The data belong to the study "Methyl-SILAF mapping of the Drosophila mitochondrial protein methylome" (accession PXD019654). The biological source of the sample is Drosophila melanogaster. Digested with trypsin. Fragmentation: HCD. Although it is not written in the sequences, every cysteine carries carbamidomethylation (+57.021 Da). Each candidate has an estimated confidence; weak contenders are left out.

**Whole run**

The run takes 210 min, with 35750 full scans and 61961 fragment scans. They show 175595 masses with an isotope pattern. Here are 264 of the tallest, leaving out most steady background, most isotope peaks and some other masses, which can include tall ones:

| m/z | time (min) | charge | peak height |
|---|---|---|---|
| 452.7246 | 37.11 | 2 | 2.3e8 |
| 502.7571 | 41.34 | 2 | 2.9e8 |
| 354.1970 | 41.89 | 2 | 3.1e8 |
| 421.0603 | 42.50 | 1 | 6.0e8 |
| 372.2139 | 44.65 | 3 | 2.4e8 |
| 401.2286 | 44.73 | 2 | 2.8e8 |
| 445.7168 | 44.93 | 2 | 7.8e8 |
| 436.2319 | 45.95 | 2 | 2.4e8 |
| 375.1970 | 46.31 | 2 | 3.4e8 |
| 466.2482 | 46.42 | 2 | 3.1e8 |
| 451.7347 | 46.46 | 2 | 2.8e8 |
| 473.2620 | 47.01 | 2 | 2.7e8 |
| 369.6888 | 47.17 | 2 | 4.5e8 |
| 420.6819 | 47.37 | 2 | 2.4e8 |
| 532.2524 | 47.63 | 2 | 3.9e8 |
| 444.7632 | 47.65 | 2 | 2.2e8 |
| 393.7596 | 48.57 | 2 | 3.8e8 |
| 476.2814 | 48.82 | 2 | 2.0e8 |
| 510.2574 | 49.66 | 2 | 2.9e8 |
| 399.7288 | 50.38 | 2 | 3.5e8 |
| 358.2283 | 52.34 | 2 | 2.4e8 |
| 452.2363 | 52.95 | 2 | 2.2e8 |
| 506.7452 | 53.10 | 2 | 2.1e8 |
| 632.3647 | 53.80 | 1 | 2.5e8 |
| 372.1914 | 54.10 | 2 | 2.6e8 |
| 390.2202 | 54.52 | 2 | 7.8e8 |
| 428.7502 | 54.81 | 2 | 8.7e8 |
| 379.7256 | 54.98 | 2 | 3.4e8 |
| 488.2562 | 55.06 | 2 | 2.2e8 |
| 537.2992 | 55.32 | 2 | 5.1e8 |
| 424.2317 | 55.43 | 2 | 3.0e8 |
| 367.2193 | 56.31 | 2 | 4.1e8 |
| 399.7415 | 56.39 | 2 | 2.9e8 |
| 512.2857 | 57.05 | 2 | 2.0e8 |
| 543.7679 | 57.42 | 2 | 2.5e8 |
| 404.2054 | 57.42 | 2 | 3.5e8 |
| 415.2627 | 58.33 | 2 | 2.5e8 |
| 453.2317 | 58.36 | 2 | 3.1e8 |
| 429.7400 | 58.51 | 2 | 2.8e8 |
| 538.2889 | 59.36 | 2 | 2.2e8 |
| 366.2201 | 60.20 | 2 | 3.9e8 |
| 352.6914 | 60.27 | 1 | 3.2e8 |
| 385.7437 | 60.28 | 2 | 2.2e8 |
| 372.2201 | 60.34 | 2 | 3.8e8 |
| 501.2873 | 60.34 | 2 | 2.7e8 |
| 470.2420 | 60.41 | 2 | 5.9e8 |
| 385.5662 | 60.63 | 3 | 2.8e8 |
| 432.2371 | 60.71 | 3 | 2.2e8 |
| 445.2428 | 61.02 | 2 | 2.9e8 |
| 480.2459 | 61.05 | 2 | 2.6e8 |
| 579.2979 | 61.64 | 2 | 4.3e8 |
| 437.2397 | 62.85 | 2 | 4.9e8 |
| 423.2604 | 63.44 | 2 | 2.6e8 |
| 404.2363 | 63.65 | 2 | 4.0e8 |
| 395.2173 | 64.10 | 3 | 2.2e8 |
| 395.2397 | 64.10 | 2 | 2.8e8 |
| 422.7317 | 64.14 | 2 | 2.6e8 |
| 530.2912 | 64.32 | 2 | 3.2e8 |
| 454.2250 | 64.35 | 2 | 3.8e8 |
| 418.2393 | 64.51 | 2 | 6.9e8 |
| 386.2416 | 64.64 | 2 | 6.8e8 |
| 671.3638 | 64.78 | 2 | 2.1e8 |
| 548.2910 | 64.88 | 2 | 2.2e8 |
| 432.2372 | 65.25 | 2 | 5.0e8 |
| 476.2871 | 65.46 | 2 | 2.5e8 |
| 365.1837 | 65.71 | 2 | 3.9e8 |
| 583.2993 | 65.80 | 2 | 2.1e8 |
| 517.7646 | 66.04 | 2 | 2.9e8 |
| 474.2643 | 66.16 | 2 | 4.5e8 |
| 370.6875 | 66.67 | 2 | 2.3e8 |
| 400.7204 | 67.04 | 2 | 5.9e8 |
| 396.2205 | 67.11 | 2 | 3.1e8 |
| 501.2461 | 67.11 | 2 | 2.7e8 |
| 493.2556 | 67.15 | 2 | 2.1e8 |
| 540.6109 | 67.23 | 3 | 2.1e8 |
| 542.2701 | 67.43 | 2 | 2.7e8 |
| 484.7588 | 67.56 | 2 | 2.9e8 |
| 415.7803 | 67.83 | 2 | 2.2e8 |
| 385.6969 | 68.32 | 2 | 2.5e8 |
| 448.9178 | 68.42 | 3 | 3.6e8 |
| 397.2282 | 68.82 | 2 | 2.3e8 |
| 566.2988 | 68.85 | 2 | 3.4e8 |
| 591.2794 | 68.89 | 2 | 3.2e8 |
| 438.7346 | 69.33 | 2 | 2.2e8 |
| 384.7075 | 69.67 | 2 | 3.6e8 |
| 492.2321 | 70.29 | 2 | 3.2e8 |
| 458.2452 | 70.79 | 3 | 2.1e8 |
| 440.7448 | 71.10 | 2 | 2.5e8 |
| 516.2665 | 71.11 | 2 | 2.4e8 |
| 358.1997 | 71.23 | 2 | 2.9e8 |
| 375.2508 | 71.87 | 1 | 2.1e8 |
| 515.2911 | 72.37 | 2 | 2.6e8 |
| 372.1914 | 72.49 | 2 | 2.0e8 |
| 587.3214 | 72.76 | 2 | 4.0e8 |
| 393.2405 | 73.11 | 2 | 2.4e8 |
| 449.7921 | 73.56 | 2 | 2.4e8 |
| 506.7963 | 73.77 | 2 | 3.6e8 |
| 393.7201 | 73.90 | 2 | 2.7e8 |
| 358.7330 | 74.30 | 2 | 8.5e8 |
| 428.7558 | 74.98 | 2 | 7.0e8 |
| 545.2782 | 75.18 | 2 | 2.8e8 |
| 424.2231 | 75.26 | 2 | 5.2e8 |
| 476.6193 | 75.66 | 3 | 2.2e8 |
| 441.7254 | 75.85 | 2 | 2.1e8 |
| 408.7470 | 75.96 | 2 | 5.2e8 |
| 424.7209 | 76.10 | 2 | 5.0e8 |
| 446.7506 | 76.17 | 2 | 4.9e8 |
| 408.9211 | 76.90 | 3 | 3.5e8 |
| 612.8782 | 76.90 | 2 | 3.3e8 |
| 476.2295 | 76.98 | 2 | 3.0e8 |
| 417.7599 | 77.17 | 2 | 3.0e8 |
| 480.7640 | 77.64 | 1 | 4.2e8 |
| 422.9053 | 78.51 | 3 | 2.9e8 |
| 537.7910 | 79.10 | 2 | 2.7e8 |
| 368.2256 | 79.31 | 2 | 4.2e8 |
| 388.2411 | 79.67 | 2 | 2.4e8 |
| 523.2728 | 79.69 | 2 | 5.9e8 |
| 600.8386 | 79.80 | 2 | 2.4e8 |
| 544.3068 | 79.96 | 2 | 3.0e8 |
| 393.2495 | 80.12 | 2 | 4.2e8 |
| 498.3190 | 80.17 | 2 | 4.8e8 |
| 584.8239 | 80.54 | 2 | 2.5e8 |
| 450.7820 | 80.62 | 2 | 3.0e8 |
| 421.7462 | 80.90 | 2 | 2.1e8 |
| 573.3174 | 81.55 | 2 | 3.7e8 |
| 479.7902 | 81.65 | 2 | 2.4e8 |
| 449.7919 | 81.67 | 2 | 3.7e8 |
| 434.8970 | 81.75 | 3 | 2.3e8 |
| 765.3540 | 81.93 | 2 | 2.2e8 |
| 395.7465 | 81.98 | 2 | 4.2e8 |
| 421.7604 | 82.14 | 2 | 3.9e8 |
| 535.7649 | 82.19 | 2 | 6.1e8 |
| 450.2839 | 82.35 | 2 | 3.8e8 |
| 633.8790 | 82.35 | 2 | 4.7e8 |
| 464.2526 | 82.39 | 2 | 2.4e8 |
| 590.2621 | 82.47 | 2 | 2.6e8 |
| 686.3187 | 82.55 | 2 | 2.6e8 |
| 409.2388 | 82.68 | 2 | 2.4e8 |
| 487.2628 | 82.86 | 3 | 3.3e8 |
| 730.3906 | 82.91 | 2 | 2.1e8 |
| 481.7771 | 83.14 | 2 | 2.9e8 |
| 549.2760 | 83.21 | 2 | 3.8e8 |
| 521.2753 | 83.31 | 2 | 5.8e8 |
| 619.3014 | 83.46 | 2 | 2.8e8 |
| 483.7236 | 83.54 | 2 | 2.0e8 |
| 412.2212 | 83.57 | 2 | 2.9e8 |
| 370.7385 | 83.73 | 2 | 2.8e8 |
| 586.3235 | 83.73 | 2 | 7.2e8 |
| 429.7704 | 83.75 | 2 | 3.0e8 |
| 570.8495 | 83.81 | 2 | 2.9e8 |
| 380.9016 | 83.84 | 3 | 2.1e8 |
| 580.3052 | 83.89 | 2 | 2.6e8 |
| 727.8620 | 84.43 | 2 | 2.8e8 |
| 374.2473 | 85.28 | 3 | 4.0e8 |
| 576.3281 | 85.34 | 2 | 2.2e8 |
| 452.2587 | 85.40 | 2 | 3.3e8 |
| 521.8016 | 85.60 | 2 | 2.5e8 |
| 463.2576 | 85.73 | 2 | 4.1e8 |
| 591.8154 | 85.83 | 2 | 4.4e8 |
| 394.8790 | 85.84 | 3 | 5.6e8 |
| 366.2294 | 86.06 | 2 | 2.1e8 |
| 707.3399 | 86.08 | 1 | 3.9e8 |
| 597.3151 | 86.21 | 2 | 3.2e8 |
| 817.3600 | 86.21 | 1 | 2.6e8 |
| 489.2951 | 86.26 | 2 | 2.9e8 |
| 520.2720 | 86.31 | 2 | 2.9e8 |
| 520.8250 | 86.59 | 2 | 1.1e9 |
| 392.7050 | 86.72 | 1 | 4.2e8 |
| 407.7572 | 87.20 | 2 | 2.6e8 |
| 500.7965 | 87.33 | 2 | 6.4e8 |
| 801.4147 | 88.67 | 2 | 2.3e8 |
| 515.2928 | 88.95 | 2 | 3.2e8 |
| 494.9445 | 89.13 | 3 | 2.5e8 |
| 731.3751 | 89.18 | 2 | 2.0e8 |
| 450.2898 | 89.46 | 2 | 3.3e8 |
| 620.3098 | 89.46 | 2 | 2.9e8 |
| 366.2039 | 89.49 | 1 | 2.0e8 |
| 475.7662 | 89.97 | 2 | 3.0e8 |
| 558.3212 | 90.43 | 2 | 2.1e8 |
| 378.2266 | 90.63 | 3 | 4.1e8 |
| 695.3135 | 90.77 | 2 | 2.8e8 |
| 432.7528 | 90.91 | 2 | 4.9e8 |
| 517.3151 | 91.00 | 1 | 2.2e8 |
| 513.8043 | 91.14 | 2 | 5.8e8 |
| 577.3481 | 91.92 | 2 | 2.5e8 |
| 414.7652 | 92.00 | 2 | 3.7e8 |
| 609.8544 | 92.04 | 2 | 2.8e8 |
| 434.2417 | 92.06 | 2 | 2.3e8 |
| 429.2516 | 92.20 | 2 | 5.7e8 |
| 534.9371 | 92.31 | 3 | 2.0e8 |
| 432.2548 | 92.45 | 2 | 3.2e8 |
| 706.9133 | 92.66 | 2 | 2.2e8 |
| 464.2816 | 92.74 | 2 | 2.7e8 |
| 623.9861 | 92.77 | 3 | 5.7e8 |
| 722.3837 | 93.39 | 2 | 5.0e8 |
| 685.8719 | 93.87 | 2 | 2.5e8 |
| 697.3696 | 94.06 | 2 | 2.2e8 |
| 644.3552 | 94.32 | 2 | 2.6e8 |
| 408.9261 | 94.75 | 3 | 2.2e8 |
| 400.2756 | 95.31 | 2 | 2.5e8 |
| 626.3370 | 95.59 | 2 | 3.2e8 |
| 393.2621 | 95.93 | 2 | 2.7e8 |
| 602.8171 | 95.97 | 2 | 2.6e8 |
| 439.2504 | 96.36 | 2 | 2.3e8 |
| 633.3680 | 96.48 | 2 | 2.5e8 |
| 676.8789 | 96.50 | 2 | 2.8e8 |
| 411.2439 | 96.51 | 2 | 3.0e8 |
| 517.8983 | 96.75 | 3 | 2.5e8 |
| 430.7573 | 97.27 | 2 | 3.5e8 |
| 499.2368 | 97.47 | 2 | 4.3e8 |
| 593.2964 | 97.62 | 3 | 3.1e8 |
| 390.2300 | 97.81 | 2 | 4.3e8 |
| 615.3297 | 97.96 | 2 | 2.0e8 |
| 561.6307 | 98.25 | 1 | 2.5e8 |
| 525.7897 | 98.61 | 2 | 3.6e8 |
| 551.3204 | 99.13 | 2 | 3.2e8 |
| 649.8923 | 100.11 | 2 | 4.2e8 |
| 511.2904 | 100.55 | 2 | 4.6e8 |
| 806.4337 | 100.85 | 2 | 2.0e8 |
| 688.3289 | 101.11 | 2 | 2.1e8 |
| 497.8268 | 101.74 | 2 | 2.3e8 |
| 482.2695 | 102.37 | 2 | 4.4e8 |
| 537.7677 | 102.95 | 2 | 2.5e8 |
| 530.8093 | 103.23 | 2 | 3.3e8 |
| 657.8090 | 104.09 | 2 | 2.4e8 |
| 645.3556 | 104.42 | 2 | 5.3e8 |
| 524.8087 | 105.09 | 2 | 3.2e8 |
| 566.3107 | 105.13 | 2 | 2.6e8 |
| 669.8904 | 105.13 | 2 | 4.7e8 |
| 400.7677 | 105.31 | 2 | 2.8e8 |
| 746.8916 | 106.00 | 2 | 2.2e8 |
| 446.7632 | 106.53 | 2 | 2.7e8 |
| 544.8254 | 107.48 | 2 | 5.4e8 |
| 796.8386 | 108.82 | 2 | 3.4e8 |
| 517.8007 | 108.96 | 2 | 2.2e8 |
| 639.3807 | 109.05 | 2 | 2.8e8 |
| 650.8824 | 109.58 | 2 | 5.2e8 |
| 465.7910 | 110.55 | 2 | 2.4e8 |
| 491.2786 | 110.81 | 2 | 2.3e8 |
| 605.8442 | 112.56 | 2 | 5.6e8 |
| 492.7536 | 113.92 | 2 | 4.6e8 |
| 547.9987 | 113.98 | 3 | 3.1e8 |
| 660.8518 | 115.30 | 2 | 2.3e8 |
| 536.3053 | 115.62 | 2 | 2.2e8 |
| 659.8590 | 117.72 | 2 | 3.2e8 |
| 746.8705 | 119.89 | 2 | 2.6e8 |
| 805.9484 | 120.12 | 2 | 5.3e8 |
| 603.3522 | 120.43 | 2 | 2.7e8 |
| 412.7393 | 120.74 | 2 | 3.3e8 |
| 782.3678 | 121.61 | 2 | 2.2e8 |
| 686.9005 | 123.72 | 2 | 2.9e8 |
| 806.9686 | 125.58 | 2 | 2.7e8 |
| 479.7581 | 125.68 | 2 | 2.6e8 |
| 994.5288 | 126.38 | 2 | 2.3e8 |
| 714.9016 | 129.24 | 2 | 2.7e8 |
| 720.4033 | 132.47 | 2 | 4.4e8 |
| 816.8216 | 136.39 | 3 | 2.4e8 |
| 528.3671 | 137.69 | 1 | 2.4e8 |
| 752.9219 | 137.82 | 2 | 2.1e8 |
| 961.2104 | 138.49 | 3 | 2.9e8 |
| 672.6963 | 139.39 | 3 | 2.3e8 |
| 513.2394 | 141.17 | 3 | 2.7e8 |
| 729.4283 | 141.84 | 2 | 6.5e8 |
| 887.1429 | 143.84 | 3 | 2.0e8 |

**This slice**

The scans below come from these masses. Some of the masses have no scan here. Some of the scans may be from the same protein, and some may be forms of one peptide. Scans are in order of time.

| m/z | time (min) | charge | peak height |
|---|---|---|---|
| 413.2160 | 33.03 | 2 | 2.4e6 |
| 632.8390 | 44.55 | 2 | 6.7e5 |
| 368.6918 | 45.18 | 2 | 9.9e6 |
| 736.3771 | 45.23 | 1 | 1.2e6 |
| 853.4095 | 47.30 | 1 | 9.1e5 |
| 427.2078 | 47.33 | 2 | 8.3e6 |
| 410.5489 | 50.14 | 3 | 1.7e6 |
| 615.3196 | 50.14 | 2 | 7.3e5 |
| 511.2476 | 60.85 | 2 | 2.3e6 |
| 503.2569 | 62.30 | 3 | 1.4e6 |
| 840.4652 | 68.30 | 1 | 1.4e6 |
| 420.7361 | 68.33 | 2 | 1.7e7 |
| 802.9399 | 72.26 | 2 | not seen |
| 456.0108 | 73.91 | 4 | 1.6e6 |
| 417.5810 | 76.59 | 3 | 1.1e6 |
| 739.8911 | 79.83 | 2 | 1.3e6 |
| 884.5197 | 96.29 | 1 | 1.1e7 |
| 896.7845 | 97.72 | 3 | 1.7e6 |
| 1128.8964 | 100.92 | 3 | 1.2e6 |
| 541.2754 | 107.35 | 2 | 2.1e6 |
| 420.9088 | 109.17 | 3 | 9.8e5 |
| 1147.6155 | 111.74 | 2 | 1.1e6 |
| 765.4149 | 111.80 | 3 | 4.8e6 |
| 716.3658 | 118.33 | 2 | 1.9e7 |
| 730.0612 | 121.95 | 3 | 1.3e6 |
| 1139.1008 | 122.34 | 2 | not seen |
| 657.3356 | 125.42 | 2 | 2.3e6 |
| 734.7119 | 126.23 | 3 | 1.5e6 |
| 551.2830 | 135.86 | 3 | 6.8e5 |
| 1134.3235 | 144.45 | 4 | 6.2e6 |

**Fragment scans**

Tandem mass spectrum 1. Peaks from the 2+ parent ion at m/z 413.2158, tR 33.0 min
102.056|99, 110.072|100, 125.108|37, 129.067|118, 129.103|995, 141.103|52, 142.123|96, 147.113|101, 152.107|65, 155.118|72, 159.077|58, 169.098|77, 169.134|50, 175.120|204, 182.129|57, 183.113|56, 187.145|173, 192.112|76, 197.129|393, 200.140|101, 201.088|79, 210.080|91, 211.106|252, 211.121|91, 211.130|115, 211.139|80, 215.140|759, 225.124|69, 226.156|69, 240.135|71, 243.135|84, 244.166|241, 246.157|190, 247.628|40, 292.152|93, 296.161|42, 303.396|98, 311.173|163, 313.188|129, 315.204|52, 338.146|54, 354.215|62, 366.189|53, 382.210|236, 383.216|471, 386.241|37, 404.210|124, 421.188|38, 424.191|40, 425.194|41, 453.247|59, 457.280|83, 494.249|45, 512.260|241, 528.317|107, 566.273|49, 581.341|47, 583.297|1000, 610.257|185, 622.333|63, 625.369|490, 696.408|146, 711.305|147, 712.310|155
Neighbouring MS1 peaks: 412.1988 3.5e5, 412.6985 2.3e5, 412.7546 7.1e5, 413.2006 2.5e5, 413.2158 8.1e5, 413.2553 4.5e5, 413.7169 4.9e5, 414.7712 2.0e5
Interpreted peaks: 175.12 (y1 +R) | 246.16 (y2 +A) | 383.22 (y3 +H) | 512.26 (y4 +E) | 583.30 (y5 +A) | 292.15 (y5^2+) | 243.14 (b2 +EI) | 366.19 (y3-17) | 494.25 (y4-18) | 247.63 (y4-18^2+) | 566.27 (y5-17) | 225.12 (b2-18) | 296.16 (b3-18) | 102.06 (a1) | 215.14 (a2) | 404.21 (parent-18^2+) | 338.15 (internal-AEH) | 110.07 (imm H)
Best match: EIAEHAR (99%)

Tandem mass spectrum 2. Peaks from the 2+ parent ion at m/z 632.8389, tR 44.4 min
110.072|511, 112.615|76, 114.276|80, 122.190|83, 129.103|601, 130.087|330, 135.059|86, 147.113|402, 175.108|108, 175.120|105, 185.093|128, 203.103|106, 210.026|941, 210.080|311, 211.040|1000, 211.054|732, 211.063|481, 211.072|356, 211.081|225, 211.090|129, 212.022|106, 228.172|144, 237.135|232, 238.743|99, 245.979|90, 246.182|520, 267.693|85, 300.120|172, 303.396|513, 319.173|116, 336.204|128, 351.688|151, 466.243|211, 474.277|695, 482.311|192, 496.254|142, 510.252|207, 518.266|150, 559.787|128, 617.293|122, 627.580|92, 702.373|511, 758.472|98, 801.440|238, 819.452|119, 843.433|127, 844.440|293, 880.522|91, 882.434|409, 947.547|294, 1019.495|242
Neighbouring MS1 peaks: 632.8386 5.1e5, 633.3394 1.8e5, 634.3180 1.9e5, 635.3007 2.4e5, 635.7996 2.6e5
Interpreted peaks: 147.11 (y1 +K) | 246.18 (y2 +V) | 482.31 (y4 +VH) | 947.55 (y8) | 474.28 (y8^2+) | 203.10 (b2 +TT) | 882.43 (b8) | 1019.50 (b9 +H) | 510.25 (b9^2+) | 559.79 (b10^2+ +V) | 129.10 (y1-18) | 130.09 (y1-17) | 228.17 (y2-18) | 185.09 (b2-18) | 300.12 (b3-18) | 175.11 (a2) | 336.20 (internal-VHV) | 466.24 (internal-DPPR) | 702.37 (internal-PPRDVH) | 110.07 (imm H)
Best match: TTDPPRDVHVK (99%)

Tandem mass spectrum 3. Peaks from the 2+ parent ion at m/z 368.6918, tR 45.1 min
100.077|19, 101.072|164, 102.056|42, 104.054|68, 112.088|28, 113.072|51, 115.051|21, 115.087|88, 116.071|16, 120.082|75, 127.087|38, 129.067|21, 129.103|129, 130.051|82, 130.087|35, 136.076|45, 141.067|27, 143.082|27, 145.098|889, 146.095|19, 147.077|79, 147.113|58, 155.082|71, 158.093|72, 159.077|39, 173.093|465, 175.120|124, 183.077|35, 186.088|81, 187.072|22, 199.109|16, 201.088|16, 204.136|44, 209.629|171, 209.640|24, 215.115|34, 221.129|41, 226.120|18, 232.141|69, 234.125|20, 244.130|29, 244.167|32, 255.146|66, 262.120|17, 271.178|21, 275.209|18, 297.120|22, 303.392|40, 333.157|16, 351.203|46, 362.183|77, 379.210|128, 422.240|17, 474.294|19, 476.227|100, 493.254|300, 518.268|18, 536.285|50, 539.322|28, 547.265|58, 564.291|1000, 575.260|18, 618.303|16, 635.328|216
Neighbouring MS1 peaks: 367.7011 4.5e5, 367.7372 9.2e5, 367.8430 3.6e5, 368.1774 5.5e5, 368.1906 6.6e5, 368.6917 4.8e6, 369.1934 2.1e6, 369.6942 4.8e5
Interpreted peaks: 175.12 (y1 +R) | 232.14 (y2 +G) | 379.21 (y3 +F) | 493.25 (y4 +N) | 564.29 (y5 +A) | 635.33 (y6 +A) | 173.09 (b2 +TA) | 244.13 (b3 +A) | 158.09 (y1-17) | 215.12 (y2-17) | 362.18 (y3-17) | 476.23 (y4-17) | 547.27 (y5-17) | 618.30 (y6-17) | 155.08 (b2-18) | 226.12 (b3-18) | 145.10 (a2) | 115.09 (internal-AA-28) | 143.08 (internal-AA) | 186.09 (internal-AN) | 234.13 (internal-NF-28) | 262.12 (internal-NF) | 333.16 (internal-ANF) | 112.09 (imm R-17) | 120.08 (imm F)
Best match: TAANFGR (99%)

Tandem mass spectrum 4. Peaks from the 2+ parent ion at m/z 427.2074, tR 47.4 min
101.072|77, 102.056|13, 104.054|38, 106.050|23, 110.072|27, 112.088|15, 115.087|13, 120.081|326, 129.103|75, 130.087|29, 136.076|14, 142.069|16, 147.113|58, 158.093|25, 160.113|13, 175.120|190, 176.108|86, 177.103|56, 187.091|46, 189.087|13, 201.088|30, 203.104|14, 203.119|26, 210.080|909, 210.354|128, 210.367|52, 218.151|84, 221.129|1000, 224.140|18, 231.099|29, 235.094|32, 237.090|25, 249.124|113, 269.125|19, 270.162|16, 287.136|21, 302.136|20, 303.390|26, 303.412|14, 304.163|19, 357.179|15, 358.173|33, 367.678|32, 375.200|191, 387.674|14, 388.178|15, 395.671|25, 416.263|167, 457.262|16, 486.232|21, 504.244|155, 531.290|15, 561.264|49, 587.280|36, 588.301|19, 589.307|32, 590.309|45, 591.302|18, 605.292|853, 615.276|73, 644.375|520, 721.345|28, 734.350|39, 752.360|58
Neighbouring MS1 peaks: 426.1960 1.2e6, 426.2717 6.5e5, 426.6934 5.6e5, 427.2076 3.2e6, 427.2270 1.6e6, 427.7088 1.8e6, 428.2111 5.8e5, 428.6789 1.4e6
Interpreted peaks: 175.12 (y1 +R) | 304.16 (y2 +E) | 375.20 (y3 +A) | 504.24 (y4 +E) | 605.29 (y5 +T) | 752.36 (y6 +F) | 249.12 (b2 +TF) | 158.09 (y1-17) | 287.14 (y2-17) | 358.17 (y3-17) | 486.23 (y4-18) | 587.28 (y5-18) | 734.35 (y6-18) | 367.68 (y6-18^2+) | 221.13 (a2) | 201.09 (internal-EA) | 203.10 (internal-TE-28) | 231.10 (internal-TE) | 302.14 (internal-TEA) | 102.06 (imm E) | 112.09 (imm R-17) | 120.08 (imm F)
Best match: TFTEAER (99%)

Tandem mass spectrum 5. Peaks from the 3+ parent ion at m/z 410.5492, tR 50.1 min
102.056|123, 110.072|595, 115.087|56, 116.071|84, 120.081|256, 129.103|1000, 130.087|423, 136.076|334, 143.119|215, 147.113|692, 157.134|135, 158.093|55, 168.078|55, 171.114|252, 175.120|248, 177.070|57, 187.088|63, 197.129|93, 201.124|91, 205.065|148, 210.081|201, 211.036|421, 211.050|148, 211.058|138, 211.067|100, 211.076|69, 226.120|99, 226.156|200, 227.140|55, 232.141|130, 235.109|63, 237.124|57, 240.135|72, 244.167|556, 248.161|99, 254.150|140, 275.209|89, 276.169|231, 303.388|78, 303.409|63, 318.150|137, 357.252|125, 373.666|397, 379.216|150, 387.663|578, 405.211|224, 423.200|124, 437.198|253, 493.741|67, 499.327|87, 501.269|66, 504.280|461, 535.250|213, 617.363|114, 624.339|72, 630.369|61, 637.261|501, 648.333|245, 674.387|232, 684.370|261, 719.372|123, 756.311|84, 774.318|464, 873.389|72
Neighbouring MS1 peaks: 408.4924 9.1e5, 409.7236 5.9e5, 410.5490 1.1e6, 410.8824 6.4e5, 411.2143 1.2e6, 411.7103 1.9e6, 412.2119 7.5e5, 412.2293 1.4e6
Interpreted peaks: 147.11 (y1 +K) | 244.17 (y2 +P) | 357.25 (y3 +L) | 637.26 (b5) | 774.32 (b6 +H) | 387.66 (b6^2+) | 873.39 (b7 +V) | 437.20 (b7^2+) | 493.74 (b8^2+ +L) | 129.10 (y1-18) | 130.09 (y1-17) | 226.16 (y2-18) | 227.14 (y2-17) | 756.31 (b6-18) | 110.07 (imm H) | 136.08 (imm Y)
Best match: YRDSDHVLPK (99%)
Likely co-fragmented peptide: M[+15.9949]GLVETR/2 at m/z 411.21, with 175.12 (y1) | 205.07 (b2) | 276.17 (y2) | 318.15 (b3) | 405.21 (y3) | 504.28 (y4) | 617.36 (y5) | 674.39 (y6)

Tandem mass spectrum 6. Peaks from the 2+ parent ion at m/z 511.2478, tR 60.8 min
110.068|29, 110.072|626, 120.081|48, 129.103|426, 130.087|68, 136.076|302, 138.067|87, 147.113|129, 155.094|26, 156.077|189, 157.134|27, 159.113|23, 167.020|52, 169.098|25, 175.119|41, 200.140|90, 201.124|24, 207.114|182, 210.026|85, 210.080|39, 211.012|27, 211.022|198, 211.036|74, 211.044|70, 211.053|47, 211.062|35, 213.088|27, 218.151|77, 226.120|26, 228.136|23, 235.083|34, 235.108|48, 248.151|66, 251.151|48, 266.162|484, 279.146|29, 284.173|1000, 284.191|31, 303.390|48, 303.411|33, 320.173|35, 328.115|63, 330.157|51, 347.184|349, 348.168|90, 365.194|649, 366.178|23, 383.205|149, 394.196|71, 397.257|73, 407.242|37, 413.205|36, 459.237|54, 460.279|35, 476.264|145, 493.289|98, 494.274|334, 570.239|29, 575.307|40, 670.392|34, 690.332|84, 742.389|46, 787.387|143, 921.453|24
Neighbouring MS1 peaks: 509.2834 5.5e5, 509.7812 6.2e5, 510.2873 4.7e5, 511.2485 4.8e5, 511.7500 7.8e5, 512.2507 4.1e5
Interpreted peaks: 147.11 (y1 +K) | 218.15 (y2 +A) | 460.28 (y4 +IE) | 575.31 (y5 +D) | 690.33 (y6 +D) | 787.39 (y7 +P) | 394.20 (y7^2+) | 235.11 (b2 +YA) | 129.10 (y1-18) | 130.09 (y1-17) | 200.14 (y2-18) | 201.12 (y2-17) | 207.11 (a2) | 136.08 (imm Y)
Best match: YAPDDIEAK (99%)

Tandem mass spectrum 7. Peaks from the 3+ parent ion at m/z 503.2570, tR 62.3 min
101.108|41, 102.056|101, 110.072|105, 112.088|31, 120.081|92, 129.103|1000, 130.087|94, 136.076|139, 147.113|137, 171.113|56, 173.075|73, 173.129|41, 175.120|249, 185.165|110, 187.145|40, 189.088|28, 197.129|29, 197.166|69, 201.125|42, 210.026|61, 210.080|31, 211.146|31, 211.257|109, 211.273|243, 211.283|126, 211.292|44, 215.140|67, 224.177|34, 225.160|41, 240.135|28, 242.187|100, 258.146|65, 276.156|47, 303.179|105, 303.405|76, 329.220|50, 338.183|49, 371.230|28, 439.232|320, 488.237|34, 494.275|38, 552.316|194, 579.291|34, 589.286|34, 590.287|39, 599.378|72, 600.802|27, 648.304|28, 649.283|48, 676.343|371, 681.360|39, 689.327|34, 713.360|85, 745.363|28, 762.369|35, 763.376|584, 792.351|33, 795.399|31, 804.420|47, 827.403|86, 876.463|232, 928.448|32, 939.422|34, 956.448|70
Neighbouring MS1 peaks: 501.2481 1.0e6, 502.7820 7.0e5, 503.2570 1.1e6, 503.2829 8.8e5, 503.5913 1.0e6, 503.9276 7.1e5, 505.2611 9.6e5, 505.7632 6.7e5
Interpreted peaks: 175.12 (y1 +R) | 338.18 (y2 +Y) | 439.23 (y3 +T) | 552.32 (y4 +L) | 681.36 (y5 +E) | 795.40 (y6 +N) | 648.30 (y10^2+) | 713.36 (b6) | 827.40 (b7 +N) | 956.45 (b8 +E) | 689.33 (y11-17^2+) | 939.42 (b8-17) | 185.17 (a2) | 928.45 (a8) | 102.06 (imm E) | 112.09 (imm R-17) | 136.08 (imm Y)
Best match: IVRNDDNELTYR (99%)

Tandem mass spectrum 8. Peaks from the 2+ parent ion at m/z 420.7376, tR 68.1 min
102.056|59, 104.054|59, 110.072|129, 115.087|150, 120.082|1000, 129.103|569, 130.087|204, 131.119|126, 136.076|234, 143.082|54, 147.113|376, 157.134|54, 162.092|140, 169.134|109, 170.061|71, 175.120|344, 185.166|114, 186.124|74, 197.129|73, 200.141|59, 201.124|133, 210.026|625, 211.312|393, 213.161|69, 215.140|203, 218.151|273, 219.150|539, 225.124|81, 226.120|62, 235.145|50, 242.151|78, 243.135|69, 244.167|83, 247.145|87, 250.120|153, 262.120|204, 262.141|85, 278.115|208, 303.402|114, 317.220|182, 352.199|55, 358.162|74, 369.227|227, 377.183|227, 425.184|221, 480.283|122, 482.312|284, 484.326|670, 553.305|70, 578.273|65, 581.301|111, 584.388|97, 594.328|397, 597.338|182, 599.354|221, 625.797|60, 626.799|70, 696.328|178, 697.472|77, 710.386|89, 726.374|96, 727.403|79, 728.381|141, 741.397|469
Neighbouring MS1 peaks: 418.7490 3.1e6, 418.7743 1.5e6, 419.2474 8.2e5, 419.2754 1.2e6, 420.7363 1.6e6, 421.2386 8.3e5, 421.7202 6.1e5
Interpreted peaks: 147.11 (y1 +K) | 218.15 (y2 +A) | 317.22 (y3 +V) | 480.28 (y4 +Y) | 594.33 (y5 +N) | 741.40 (y6 +F) | 247.15 (b2 +VF) | 129.10 (y1-18) | 130.09 (y1-17) | 200.14 (y2-18) | 201.12 (y2-17) | 219.15 (a2) | 377.18 (internal-NYV) | 425.18 (internal-FNY) | 120.08 (imm F) | 136.08 (imm Y)
Best match: VFNYVAK (99%)

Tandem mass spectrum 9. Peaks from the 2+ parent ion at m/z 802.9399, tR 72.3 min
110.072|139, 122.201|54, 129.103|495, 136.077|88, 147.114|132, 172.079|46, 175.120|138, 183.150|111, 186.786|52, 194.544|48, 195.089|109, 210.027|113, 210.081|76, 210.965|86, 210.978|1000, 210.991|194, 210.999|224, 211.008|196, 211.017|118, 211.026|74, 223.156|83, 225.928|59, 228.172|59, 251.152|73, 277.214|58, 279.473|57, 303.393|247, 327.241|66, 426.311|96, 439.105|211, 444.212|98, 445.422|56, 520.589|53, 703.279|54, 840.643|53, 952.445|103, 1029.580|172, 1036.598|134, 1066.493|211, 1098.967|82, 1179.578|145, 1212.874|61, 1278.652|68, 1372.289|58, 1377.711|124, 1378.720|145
Interpreted peaks: 147.11 (y1 +K) | 952.45 (y9) | 1066.49 (y10 +N) | 1179.58 (y11 +L) | 1278.65 (y12 +V) | 1377.71 (y13 +V) | 228.17 (b2 +KV) | 327.24 (b3 +V) | 426.31 (b4 +V) | 129.10 (y1-18) | 1378.72 (y13 iso1)
Best match: KVVVLNSTEMATNAK (90%)

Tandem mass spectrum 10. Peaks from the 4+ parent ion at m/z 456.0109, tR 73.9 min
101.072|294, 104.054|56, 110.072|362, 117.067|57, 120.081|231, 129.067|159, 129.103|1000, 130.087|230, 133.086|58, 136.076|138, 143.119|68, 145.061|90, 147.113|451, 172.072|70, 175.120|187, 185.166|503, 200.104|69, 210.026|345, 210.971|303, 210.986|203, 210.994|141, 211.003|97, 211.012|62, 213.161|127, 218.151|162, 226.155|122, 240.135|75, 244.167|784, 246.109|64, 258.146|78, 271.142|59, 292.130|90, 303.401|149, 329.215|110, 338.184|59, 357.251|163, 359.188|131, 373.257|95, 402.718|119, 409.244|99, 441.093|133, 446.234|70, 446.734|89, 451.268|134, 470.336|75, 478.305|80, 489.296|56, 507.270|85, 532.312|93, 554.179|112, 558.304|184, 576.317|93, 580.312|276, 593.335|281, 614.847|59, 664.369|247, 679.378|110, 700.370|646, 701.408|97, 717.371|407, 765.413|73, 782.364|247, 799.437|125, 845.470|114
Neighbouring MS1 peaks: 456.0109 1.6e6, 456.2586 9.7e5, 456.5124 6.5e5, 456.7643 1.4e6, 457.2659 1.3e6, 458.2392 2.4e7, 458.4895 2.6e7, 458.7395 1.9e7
Interpreted peaks: 175.12 (y1 +R) | 338.18 (y2 +Y) | 451.27 (y3 +L) | 580.31 (y4 +E) | 717.37 (y5 +H) | 359.19 (y5^2+) | 845.47 (y6 +K) | 558.30 (y9^2+ +GNV) | 614.85 (y10^2+ +I) | 576.32 (b5-17) | 271.14 (internal-GNV) | 110.07 (imm H) | 136.08 (imm Y)
Best match: KLVDHIGNVKHELYR (75%)

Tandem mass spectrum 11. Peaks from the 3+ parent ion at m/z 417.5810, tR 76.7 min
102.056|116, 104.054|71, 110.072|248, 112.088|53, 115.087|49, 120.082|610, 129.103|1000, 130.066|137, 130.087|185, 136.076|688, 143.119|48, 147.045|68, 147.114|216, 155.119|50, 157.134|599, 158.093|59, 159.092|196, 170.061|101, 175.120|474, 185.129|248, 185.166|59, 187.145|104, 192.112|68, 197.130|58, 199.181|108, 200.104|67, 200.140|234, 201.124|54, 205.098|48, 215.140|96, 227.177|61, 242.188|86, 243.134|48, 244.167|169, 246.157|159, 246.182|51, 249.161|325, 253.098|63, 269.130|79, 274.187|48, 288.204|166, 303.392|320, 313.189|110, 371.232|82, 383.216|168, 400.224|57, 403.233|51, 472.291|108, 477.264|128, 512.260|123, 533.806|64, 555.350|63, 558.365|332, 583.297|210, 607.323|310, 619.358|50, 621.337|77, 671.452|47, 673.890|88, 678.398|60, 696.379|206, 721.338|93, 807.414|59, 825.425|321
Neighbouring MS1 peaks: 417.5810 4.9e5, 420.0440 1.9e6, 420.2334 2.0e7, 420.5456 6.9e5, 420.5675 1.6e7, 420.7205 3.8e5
Compared with scan 1, the neutral mass is about 425.30 Da heavier. Shared peaks include scan 1's y1, y2, y3, y4 and y5.
Interpreted peaks: 175.12 (y1 +R) | 246.16 (y2 +A) | 383.22 (y3 +H) | 192.11 (y3^2+) | 512.26 (y4 +E) | 583.30 (y5 +A) | 696.38 (y6 +I) | 825.43 (y7 +E) | 477.26 (y8^2+ +K) | 533.81 (y9^2+ +L) | 185.13 (b2 +AI) | 555.35 (b5 +LKE) | 158.09 (y1-17) | 807.41 (y7-18) | 157.13 (a2) | 371.23 (internal-LKE) | 102.06 (imm E) | 110.07 (imm H) | 112.09 (imm R-17)
Best match: AILKEIAEHAR (99%)

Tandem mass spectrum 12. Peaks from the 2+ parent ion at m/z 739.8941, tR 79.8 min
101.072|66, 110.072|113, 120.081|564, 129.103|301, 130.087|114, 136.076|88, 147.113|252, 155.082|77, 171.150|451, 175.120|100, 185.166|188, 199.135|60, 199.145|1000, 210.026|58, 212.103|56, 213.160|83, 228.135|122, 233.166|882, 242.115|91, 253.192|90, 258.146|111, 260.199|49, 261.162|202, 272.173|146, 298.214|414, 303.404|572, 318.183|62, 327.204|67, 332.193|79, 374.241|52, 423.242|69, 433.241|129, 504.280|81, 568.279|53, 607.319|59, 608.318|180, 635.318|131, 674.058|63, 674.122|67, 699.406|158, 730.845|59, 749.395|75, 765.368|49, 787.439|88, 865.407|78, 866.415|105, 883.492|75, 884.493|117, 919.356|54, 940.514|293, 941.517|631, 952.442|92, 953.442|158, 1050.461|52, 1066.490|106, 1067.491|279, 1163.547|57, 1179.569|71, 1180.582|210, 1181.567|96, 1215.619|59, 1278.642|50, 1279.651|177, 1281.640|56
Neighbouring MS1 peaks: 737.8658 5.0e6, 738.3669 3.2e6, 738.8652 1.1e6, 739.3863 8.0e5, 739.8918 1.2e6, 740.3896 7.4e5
Interpreted peaks: 147.11 (y1 +K) | 332.19 (y3 +NA) | 433.24 (y4 +T) | 504.28 (y5 +A) | 635.32 (y6 +M) | 865.41 (y8 +TE) | 952.44 (y9 +S) | 1066.49 (y10 +N) | 1179.57 (y11 +L) | 1278.64 (y12 +V) | 199.15 (b2 +VV) | 298.21 (b3 +V) | 129.10 (y1-18) | 130.09 (y1-17) | 171.15 (a2) | 327.20 (internal-VLN) | 866.42 (y8 iso1) | 953.44 (y9 iso1) | 1067.49 (y10 iso1) | 1180.58 (y11 iso1) | 1279.65 (y12 iso1)
Best match: VVVLNSTEMATNAK with an M+2 precursor (99%)

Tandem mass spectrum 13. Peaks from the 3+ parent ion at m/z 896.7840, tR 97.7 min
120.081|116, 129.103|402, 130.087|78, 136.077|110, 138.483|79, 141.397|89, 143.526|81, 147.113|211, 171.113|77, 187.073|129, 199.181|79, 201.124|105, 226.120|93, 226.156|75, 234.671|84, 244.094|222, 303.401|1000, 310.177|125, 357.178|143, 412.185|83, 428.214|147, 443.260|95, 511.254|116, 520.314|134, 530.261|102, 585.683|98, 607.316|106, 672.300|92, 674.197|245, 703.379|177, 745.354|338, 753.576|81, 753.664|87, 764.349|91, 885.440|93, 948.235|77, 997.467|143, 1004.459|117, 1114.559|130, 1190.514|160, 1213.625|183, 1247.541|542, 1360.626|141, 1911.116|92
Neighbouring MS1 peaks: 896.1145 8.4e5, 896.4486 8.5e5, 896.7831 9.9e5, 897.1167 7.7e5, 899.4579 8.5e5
Interpreted peaks: 147.11 (y1 +K) | 310.18 (y2 +Y) | 530.26 (y4 +GY) | 745.35 (y6 +SQ) | 1004.46 (y8 +CV) | 1190.51 (y10 +GE) | 1247.54 (y11 +G) | 1360.63 (y12 +I) | 201.12 (b2 +VT) | 443.26 (b4 +NK) | 703.38 (b6 +PY) | 1114.56 (b10) | 1213.63 (b11 +V) | 607.32 (b11^2+) | 129.10 (y1-18) | 130.09 (y1-17) | 672.30 (y12-17^2+) | 171.11 (internal-IG) | 187.07 (internal-GE) | 226.12 (internal-PQ) | 226.16 (internal-KP) | 244.09 (internal-GGE) | 357.18 (internal-IGGE) | 412.19 (internal-PQGE) | 511.25 (internal-PQGEV) | 136.08 (imm Y)
Best match: VTNKPYPQGEVLIGGECVSQGYYK with an M+2 precursor (99%)

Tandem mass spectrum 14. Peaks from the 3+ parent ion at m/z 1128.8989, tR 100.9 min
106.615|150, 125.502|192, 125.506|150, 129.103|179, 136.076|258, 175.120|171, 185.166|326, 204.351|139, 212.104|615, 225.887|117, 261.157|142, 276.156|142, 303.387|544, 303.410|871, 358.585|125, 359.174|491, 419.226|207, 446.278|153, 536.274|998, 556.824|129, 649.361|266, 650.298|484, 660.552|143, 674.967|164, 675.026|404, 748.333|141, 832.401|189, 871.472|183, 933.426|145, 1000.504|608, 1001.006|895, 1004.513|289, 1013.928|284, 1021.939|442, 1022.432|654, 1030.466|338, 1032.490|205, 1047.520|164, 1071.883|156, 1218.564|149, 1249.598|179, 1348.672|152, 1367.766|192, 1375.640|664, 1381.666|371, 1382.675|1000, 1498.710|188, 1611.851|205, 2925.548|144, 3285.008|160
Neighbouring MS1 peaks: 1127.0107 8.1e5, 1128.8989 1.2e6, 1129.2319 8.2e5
Interpreted peaks: no assignments
Best match: not identified

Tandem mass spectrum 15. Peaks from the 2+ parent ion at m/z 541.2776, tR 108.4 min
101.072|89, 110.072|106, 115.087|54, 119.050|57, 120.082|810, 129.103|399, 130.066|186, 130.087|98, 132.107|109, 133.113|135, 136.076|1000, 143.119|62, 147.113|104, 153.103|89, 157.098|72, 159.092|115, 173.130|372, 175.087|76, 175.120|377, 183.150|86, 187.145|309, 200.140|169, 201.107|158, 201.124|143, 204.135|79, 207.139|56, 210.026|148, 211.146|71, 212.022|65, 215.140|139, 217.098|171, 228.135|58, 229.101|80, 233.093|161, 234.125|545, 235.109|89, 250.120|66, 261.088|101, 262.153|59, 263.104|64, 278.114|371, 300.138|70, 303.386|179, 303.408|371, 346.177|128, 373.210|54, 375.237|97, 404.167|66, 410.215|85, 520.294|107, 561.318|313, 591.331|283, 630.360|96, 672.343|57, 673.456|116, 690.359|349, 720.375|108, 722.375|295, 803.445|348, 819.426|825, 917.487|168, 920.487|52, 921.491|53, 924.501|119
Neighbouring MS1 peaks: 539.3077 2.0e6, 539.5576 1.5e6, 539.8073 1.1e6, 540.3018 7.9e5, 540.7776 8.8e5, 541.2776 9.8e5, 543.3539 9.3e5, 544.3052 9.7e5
Interpreted peaks: 175.12 (y1 +R) | 262.15 (y2 +S) | 375.24 (y3 +L) | 561.32 (y4 +W) | 690.36 (y5 +E) | 803.45 (y6 +I) | 917.49 (y7 +N) | 278.11 (b2 +YN) | 261.09 (b2-17) | 250.12 (a2) | 136.08 (imm Y) | 159.09 (imm W)
Best match: YNIEWLSR with an M+1 precursor (90%)

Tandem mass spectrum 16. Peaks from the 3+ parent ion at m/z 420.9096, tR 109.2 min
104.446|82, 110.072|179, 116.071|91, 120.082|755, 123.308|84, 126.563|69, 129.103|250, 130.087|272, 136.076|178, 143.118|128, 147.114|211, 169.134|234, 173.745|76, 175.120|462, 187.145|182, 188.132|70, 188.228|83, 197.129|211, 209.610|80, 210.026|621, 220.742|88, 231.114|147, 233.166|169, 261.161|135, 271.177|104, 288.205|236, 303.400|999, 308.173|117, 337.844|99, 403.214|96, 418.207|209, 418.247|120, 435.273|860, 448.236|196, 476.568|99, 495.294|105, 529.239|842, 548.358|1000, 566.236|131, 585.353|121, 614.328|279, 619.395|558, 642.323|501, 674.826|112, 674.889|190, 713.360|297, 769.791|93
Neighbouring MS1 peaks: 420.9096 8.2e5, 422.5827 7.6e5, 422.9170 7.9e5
Interpreted peaks: 175.12 (y1 +R) | 288.21 (y2 +L) | 435.27 (y3 +F) | 548.36 (y4 +I) | 619.40 (y5 +A) | 495.29 (y8^2+ +EQL) | 529.24 (b4) | 642.32 (b5 +L) | 713.36 (b6 +A) | 271.18 (y2-17) | 418.25 (y3-17) | 614.33 (a5) | 233.17 (internal-IF-28) | 261.16 (internal-IF) | 120.08 (imm F)
Best match: DREQLAIFLR (99%)

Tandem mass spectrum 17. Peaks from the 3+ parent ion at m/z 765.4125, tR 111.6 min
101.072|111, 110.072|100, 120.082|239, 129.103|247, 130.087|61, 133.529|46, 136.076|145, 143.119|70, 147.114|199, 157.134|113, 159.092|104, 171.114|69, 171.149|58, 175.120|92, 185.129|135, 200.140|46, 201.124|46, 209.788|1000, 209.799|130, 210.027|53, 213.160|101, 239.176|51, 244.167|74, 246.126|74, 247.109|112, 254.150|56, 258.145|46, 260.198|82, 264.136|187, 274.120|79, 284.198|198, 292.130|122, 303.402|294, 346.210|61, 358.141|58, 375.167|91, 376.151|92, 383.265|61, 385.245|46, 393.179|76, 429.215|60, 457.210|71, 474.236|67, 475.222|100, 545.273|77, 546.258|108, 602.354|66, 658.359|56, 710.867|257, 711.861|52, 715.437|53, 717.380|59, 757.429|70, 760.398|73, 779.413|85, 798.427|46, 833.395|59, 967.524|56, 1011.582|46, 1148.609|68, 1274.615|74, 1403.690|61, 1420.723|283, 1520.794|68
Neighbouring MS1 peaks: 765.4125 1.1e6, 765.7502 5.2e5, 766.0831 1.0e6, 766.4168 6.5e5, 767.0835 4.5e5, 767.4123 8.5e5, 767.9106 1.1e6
Interpreted peaks: 147.11 (y1 +K) | 346.21 (y3 +AQ) | 717.38 (y6 +EEL) | 967.52 (y8 +HL) | 1420.72 (y12) | 710.87 (y12^2+) | 760.40 (y13^2+ +V) | 292.13 (b2 +QY) | 393.18 (b3 +T) | 129.10 (y1-18) | 130.09 (y1-17) | 258.15 (y2-17) | 1403.69 (y12-17) | 274.12 (b2-18) | 375.17 (b3-18) | 376.15 (b3-17) | 474.24 (b4-18) | 475.22 (b4-17) | 545.27 (b5-18) | 546.26 (b5-17) | 658.36 (b6-18) | 757.43 (b7-18) | 101.07 (a1) | 264.14 (a2) | 284.20 (internal-VAL) | 383.27 (internal-VALV) | 385.25 (internal-TVAL) | 110.07 (imm H) | 136.08 (imm Y)
Best match: QYTVALVVPNQNHLEELAQK (90%)

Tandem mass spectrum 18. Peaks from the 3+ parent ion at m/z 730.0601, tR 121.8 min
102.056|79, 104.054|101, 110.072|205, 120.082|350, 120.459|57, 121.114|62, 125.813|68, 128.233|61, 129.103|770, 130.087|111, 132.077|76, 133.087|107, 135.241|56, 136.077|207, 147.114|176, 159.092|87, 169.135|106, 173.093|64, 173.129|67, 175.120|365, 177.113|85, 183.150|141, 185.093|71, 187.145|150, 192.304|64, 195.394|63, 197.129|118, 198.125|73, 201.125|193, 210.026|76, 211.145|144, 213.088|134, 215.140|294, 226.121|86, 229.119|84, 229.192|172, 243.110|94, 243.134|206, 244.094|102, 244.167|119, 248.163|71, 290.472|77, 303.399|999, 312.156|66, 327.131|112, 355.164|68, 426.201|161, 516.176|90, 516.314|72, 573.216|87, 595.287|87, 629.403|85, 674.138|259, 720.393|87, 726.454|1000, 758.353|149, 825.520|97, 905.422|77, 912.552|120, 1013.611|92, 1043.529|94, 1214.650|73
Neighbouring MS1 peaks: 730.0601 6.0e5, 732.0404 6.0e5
Interpreted peaks: 175.12 (y1 +R) | 516.31 (y4 +ILD) | 629.40 (y5 +L) | 726.45 (y6 +P) | 825.52 (y7 +V) | 912.55 (y8 +S) | 1013.61 (y9 +T) | 244.09 (b3 +GDA) | 1043.53 (b10) | 327.13 (b4-18) | 426.20 (b5-18) | 104.05 (imm M)
Best match: GDATVLKPTCMTSVPLILDR with an M+1 precursor (90%)

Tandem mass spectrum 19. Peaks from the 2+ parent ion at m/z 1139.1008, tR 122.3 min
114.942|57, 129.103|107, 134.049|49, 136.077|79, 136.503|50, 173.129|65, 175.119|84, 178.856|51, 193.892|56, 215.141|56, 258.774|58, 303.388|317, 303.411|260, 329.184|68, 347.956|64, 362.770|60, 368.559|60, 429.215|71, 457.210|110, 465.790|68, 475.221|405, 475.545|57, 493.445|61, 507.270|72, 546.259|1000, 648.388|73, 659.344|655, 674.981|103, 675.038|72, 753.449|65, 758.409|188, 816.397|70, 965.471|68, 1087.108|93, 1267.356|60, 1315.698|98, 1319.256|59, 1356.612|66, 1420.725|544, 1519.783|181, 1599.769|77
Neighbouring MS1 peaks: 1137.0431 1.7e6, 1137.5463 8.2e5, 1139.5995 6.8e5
Interpreted peaks: 1420.73 (y12) | 1519.78 (y13 +V) | 475.22 (b4) | 546.26 (b5 +A) | 659.34 (b6 +L) | 758.41 (b7 +V) | 129.10 (y1-18) | 329.18 (y3-17) | 457.21 (b4-18) | 136.08 (imm Y)
Best match: [-17.0265]-QYTVALVVPNQNHLEELAQK (90%)

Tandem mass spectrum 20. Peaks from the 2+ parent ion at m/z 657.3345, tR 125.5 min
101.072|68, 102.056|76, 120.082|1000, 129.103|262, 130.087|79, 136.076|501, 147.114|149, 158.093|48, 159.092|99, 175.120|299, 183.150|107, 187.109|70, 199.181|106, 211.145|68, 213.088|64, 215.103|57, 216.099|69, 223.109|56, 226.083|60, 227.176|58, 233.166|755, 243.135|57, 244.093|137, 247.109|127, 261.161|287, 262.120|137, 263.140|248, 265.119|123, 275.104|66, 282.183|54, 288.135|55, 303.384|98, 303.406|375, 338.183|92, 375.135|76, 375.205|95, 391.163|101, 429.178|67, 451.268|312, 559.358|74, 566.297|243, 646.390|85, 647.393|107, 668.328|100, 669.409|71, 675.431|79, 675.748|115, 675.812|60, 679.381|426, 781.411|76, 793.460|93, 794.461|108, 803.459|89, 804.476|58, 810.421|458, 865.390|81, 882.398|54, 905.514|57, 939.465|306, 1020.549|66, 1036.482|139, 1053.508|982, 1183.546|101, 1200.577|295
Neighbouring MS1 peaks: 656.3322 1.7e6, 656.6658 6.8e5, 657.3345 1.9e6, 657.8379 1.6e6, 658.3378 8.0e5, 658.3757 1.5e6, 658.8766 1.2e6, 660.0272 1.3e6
Interpreted peaks: 175.12 (y1 +R) | 338.18 (y2 +Y) | 451.27 (y3 +L) | 566.30 (y4 +D) | 679.38 (y5 +L) | 810.42 (y6 +M) | 939.47 (y7 +E) | 1053.51 (y8 +N) | 1200.58 (y9 +F) | 261.16 (b2 +IF) | 375.21 (b3 +N) | 158.09 (y1-17) | 1036.48 (y8-17) | 1183.55 (y9-17) | 233.17 (a2) | 216.10 (internal-NE-28) | 226.08 (internal-NE-18) | 244.09 (internal-NE) | 262.12 (internal-FN) | 375.14 (internal-NEM) | 391.16 (internal-FNE) | 102.06 (imm E) | 120.08 (imm F) | 136.08 (imm Y)
Best match: IFNEMLDLYR (99%)

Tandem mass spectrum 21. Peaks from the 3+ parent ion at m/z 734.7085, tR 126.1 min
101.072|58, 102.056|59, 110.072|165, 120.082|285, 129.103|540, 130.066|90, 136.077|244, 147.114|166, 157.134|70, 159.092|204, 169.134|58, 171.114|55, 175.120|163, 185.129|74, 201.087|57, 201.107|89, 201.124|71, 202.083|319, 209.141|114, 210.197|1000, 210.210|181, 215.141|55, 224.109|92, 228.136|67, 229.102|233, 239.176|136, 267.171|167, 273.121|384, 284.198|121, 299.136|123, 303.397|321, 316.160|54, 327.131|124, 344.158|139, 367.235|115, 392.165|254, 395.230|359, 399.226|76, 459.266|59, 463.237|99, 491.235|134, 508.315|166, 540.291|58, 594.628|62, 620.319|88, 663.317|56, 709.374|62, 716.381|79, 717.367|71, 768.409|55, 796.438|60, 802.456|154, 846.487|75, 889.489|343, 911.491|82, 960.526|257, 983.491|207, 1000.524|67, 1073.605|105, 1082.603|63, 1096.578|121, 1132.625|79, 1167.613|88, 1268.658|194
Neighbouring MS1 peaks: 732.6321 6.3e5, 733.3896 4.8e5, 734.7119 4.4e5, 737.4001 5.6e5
Interpreted peaks: 147.11 (y1 +K) | 540.29 (y5) | 768.41 (y7 +LD) | 983.49 (y9 +NT) | 1096.58 (y10 +L) | 1167.61 (y11 +A) | 1268.66 (y12 +T) | 1000.52 (y19^2+) | 202.08 (b2 +SN) | 273.12 (b3 +A) | 344.16 (b4 +A) | 129.10 (y1-18) | 201.12 (y2-17) | 327.13 (b4-17) | 316.16 (a4) | 392.17 (internal-PMY) | 491.24 (internal-VPMY) | 663.32 (internal-PMYVTA) | 110.07 (imm H) | 136.08 (imm Y)
Best match: SNAAVPMYVTALNTLDNHAAK with an M+1 precursor (99%)

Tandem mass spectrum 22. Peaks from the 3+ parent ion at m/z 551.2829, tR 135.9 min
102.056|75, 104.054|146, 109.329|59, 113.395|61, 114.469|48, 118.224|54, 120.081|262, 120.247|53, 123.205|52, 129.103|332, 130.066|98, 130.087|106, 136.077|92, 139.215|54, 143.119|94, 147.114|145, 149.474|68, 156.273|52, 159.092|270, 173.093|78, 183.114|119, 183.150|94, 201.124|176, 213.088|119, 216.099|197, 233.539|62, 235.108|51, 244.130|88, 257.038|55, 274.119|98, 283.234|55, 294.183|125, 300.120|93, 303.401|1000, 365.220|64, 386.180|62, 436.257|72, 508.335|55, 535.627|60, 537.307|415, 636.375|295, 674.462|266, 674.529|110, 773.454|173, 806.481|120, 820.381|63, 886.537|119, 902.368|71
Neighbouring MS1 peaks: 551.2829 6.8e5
Interpreted peaks: 147.11 (y1 +K) | 294.18 (y2 +F) | 365.22 (y3 +A) | 183.11 (y3^2+) | 436.26 (y4 +A) | 537.31 (y5 +T) | 636.38 (y6 +V) | 806.48 (y8 +GL) | 902.37 (b8) | 129.10 (y1-18) | 130.09 (y1-17) | 102.06 (a1) | 201.12 (a2) | 244.13 (internal-TAA) | 300.12 (internal-SPD) | 104.05 (imm M) | 120.08 (imm F) | 159.09 (imm W)
Best match: EVWSPDMGLVTAAFK with an M+1 precursor (99%)

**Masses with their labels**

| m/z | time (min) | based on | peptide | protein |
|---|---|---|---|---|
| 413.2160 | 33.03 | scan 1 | EIAEHAR | Acsl |
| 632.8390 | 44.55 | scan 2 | TTDPPRDVHVK | Acsl |
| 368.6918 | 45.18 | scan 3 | TAANFGR | Acsl |
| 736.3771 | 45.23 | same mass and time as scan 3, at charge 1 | TAANFGR | Acsl |
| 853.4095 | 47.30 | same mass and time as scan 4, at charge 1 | TFTEAER | Acsl |
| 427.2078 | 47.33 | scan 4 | TFTEAER | Acsl |
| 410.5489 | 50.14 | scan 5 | YRDSDHVLPK | LD45607p (Q7KTG0) |
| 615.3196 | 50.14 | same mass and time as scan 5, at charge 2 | YRDSDHVLPK | LD45607p (Q7KTG0) |
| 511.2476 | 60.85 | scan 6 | YAPDDIEAK | Acsl |
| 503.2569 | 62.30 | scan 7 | IVRNDDNELTYR | Acsl |
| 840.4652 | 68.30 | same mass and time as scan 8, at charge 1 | VFNYVAK | Acsl |
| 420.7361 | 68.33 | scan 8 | VFNYVAK | Acsl |
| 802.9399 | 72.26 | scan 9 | KVVVLNSTEMATNAK | LD45607p (Q7KTG0) |
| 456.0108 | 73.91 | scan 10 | KLVDHIGNVKHELYR (uncertain) | - |
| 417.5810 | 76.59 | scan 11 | AILKEIAEHAR | Acsl |
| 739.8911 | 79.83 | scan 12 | VVVLNSTEMATNAK with an M+2 precursor | LD45607p (Q7KTG0) |
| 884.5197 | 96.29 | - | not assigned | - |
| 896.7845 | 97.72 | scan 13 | VTNKPYPQGEVLIGGECVSQGYYK with an M+2 precursor | Acsl |
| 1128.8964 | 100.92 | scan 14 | not assigned | - |
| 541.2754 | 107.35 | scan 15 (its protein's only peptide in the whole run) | YNIEWLSR with an M+1 precursor | Aminopeptidase (A9UNG9) (rests on one peptide) |
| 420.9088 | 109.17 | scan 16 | DREQLAIFLR | Psa-RC |
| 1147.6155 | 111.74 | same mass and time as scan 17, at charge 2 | QYTVALVVPNQNHLEELAQK | Acsl |
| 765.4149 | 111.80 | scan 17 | QYTVALVVPNQNHLEELAQK | Acsl |
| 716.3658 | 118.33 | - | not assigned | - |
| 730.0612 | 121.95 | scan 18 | GDATVLKPTCMTSVPLILDR with an M+1 precursor | Acsl |
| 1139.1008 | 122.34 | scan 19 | [-17.0265]-QYTVALVVPNQNHLEELAQK | Acsl |
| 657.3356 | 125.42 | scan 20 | IFNEMLDLYR | Psa-RC |
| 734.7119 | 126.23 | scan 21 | SNAAVPMYVTALNTLDNHAAK with an M+1 precursor | LD45607p (Q7KTG0) |
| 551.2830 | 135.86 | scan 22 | EVWSPDMGLVTAAFK with an M+1 precursor | Acsl |
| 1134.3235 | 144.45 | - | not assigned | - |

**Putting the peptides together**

- Scans 1, 2, 3, 4, 6, 7, 8, 11, 13, 17, 18, 19 and 22: 12 peptides of long-chain-fatty-acid--CoA ligase (Acsl, A0A0B4KFE4). These scans cover residues 60-91, 103-109, 148-161, 379-398, 527-550, 627-646, 666-676 and 694-708 of its 728 residues.
- Scans 5, 9, 12 and 21: 4 peptides of LD45607p (CG31879, Q7KTG0). These scans cover residues 52-61, 102-122 and 532-546 of its 570 residues.
- Scans 16 and 20: 2 peptides of Puromycin-sensitive aminopeptidase (Psa-RC, E8NH92). These scans cover residues 922-931 and 1063-1072 of its 1075 residues.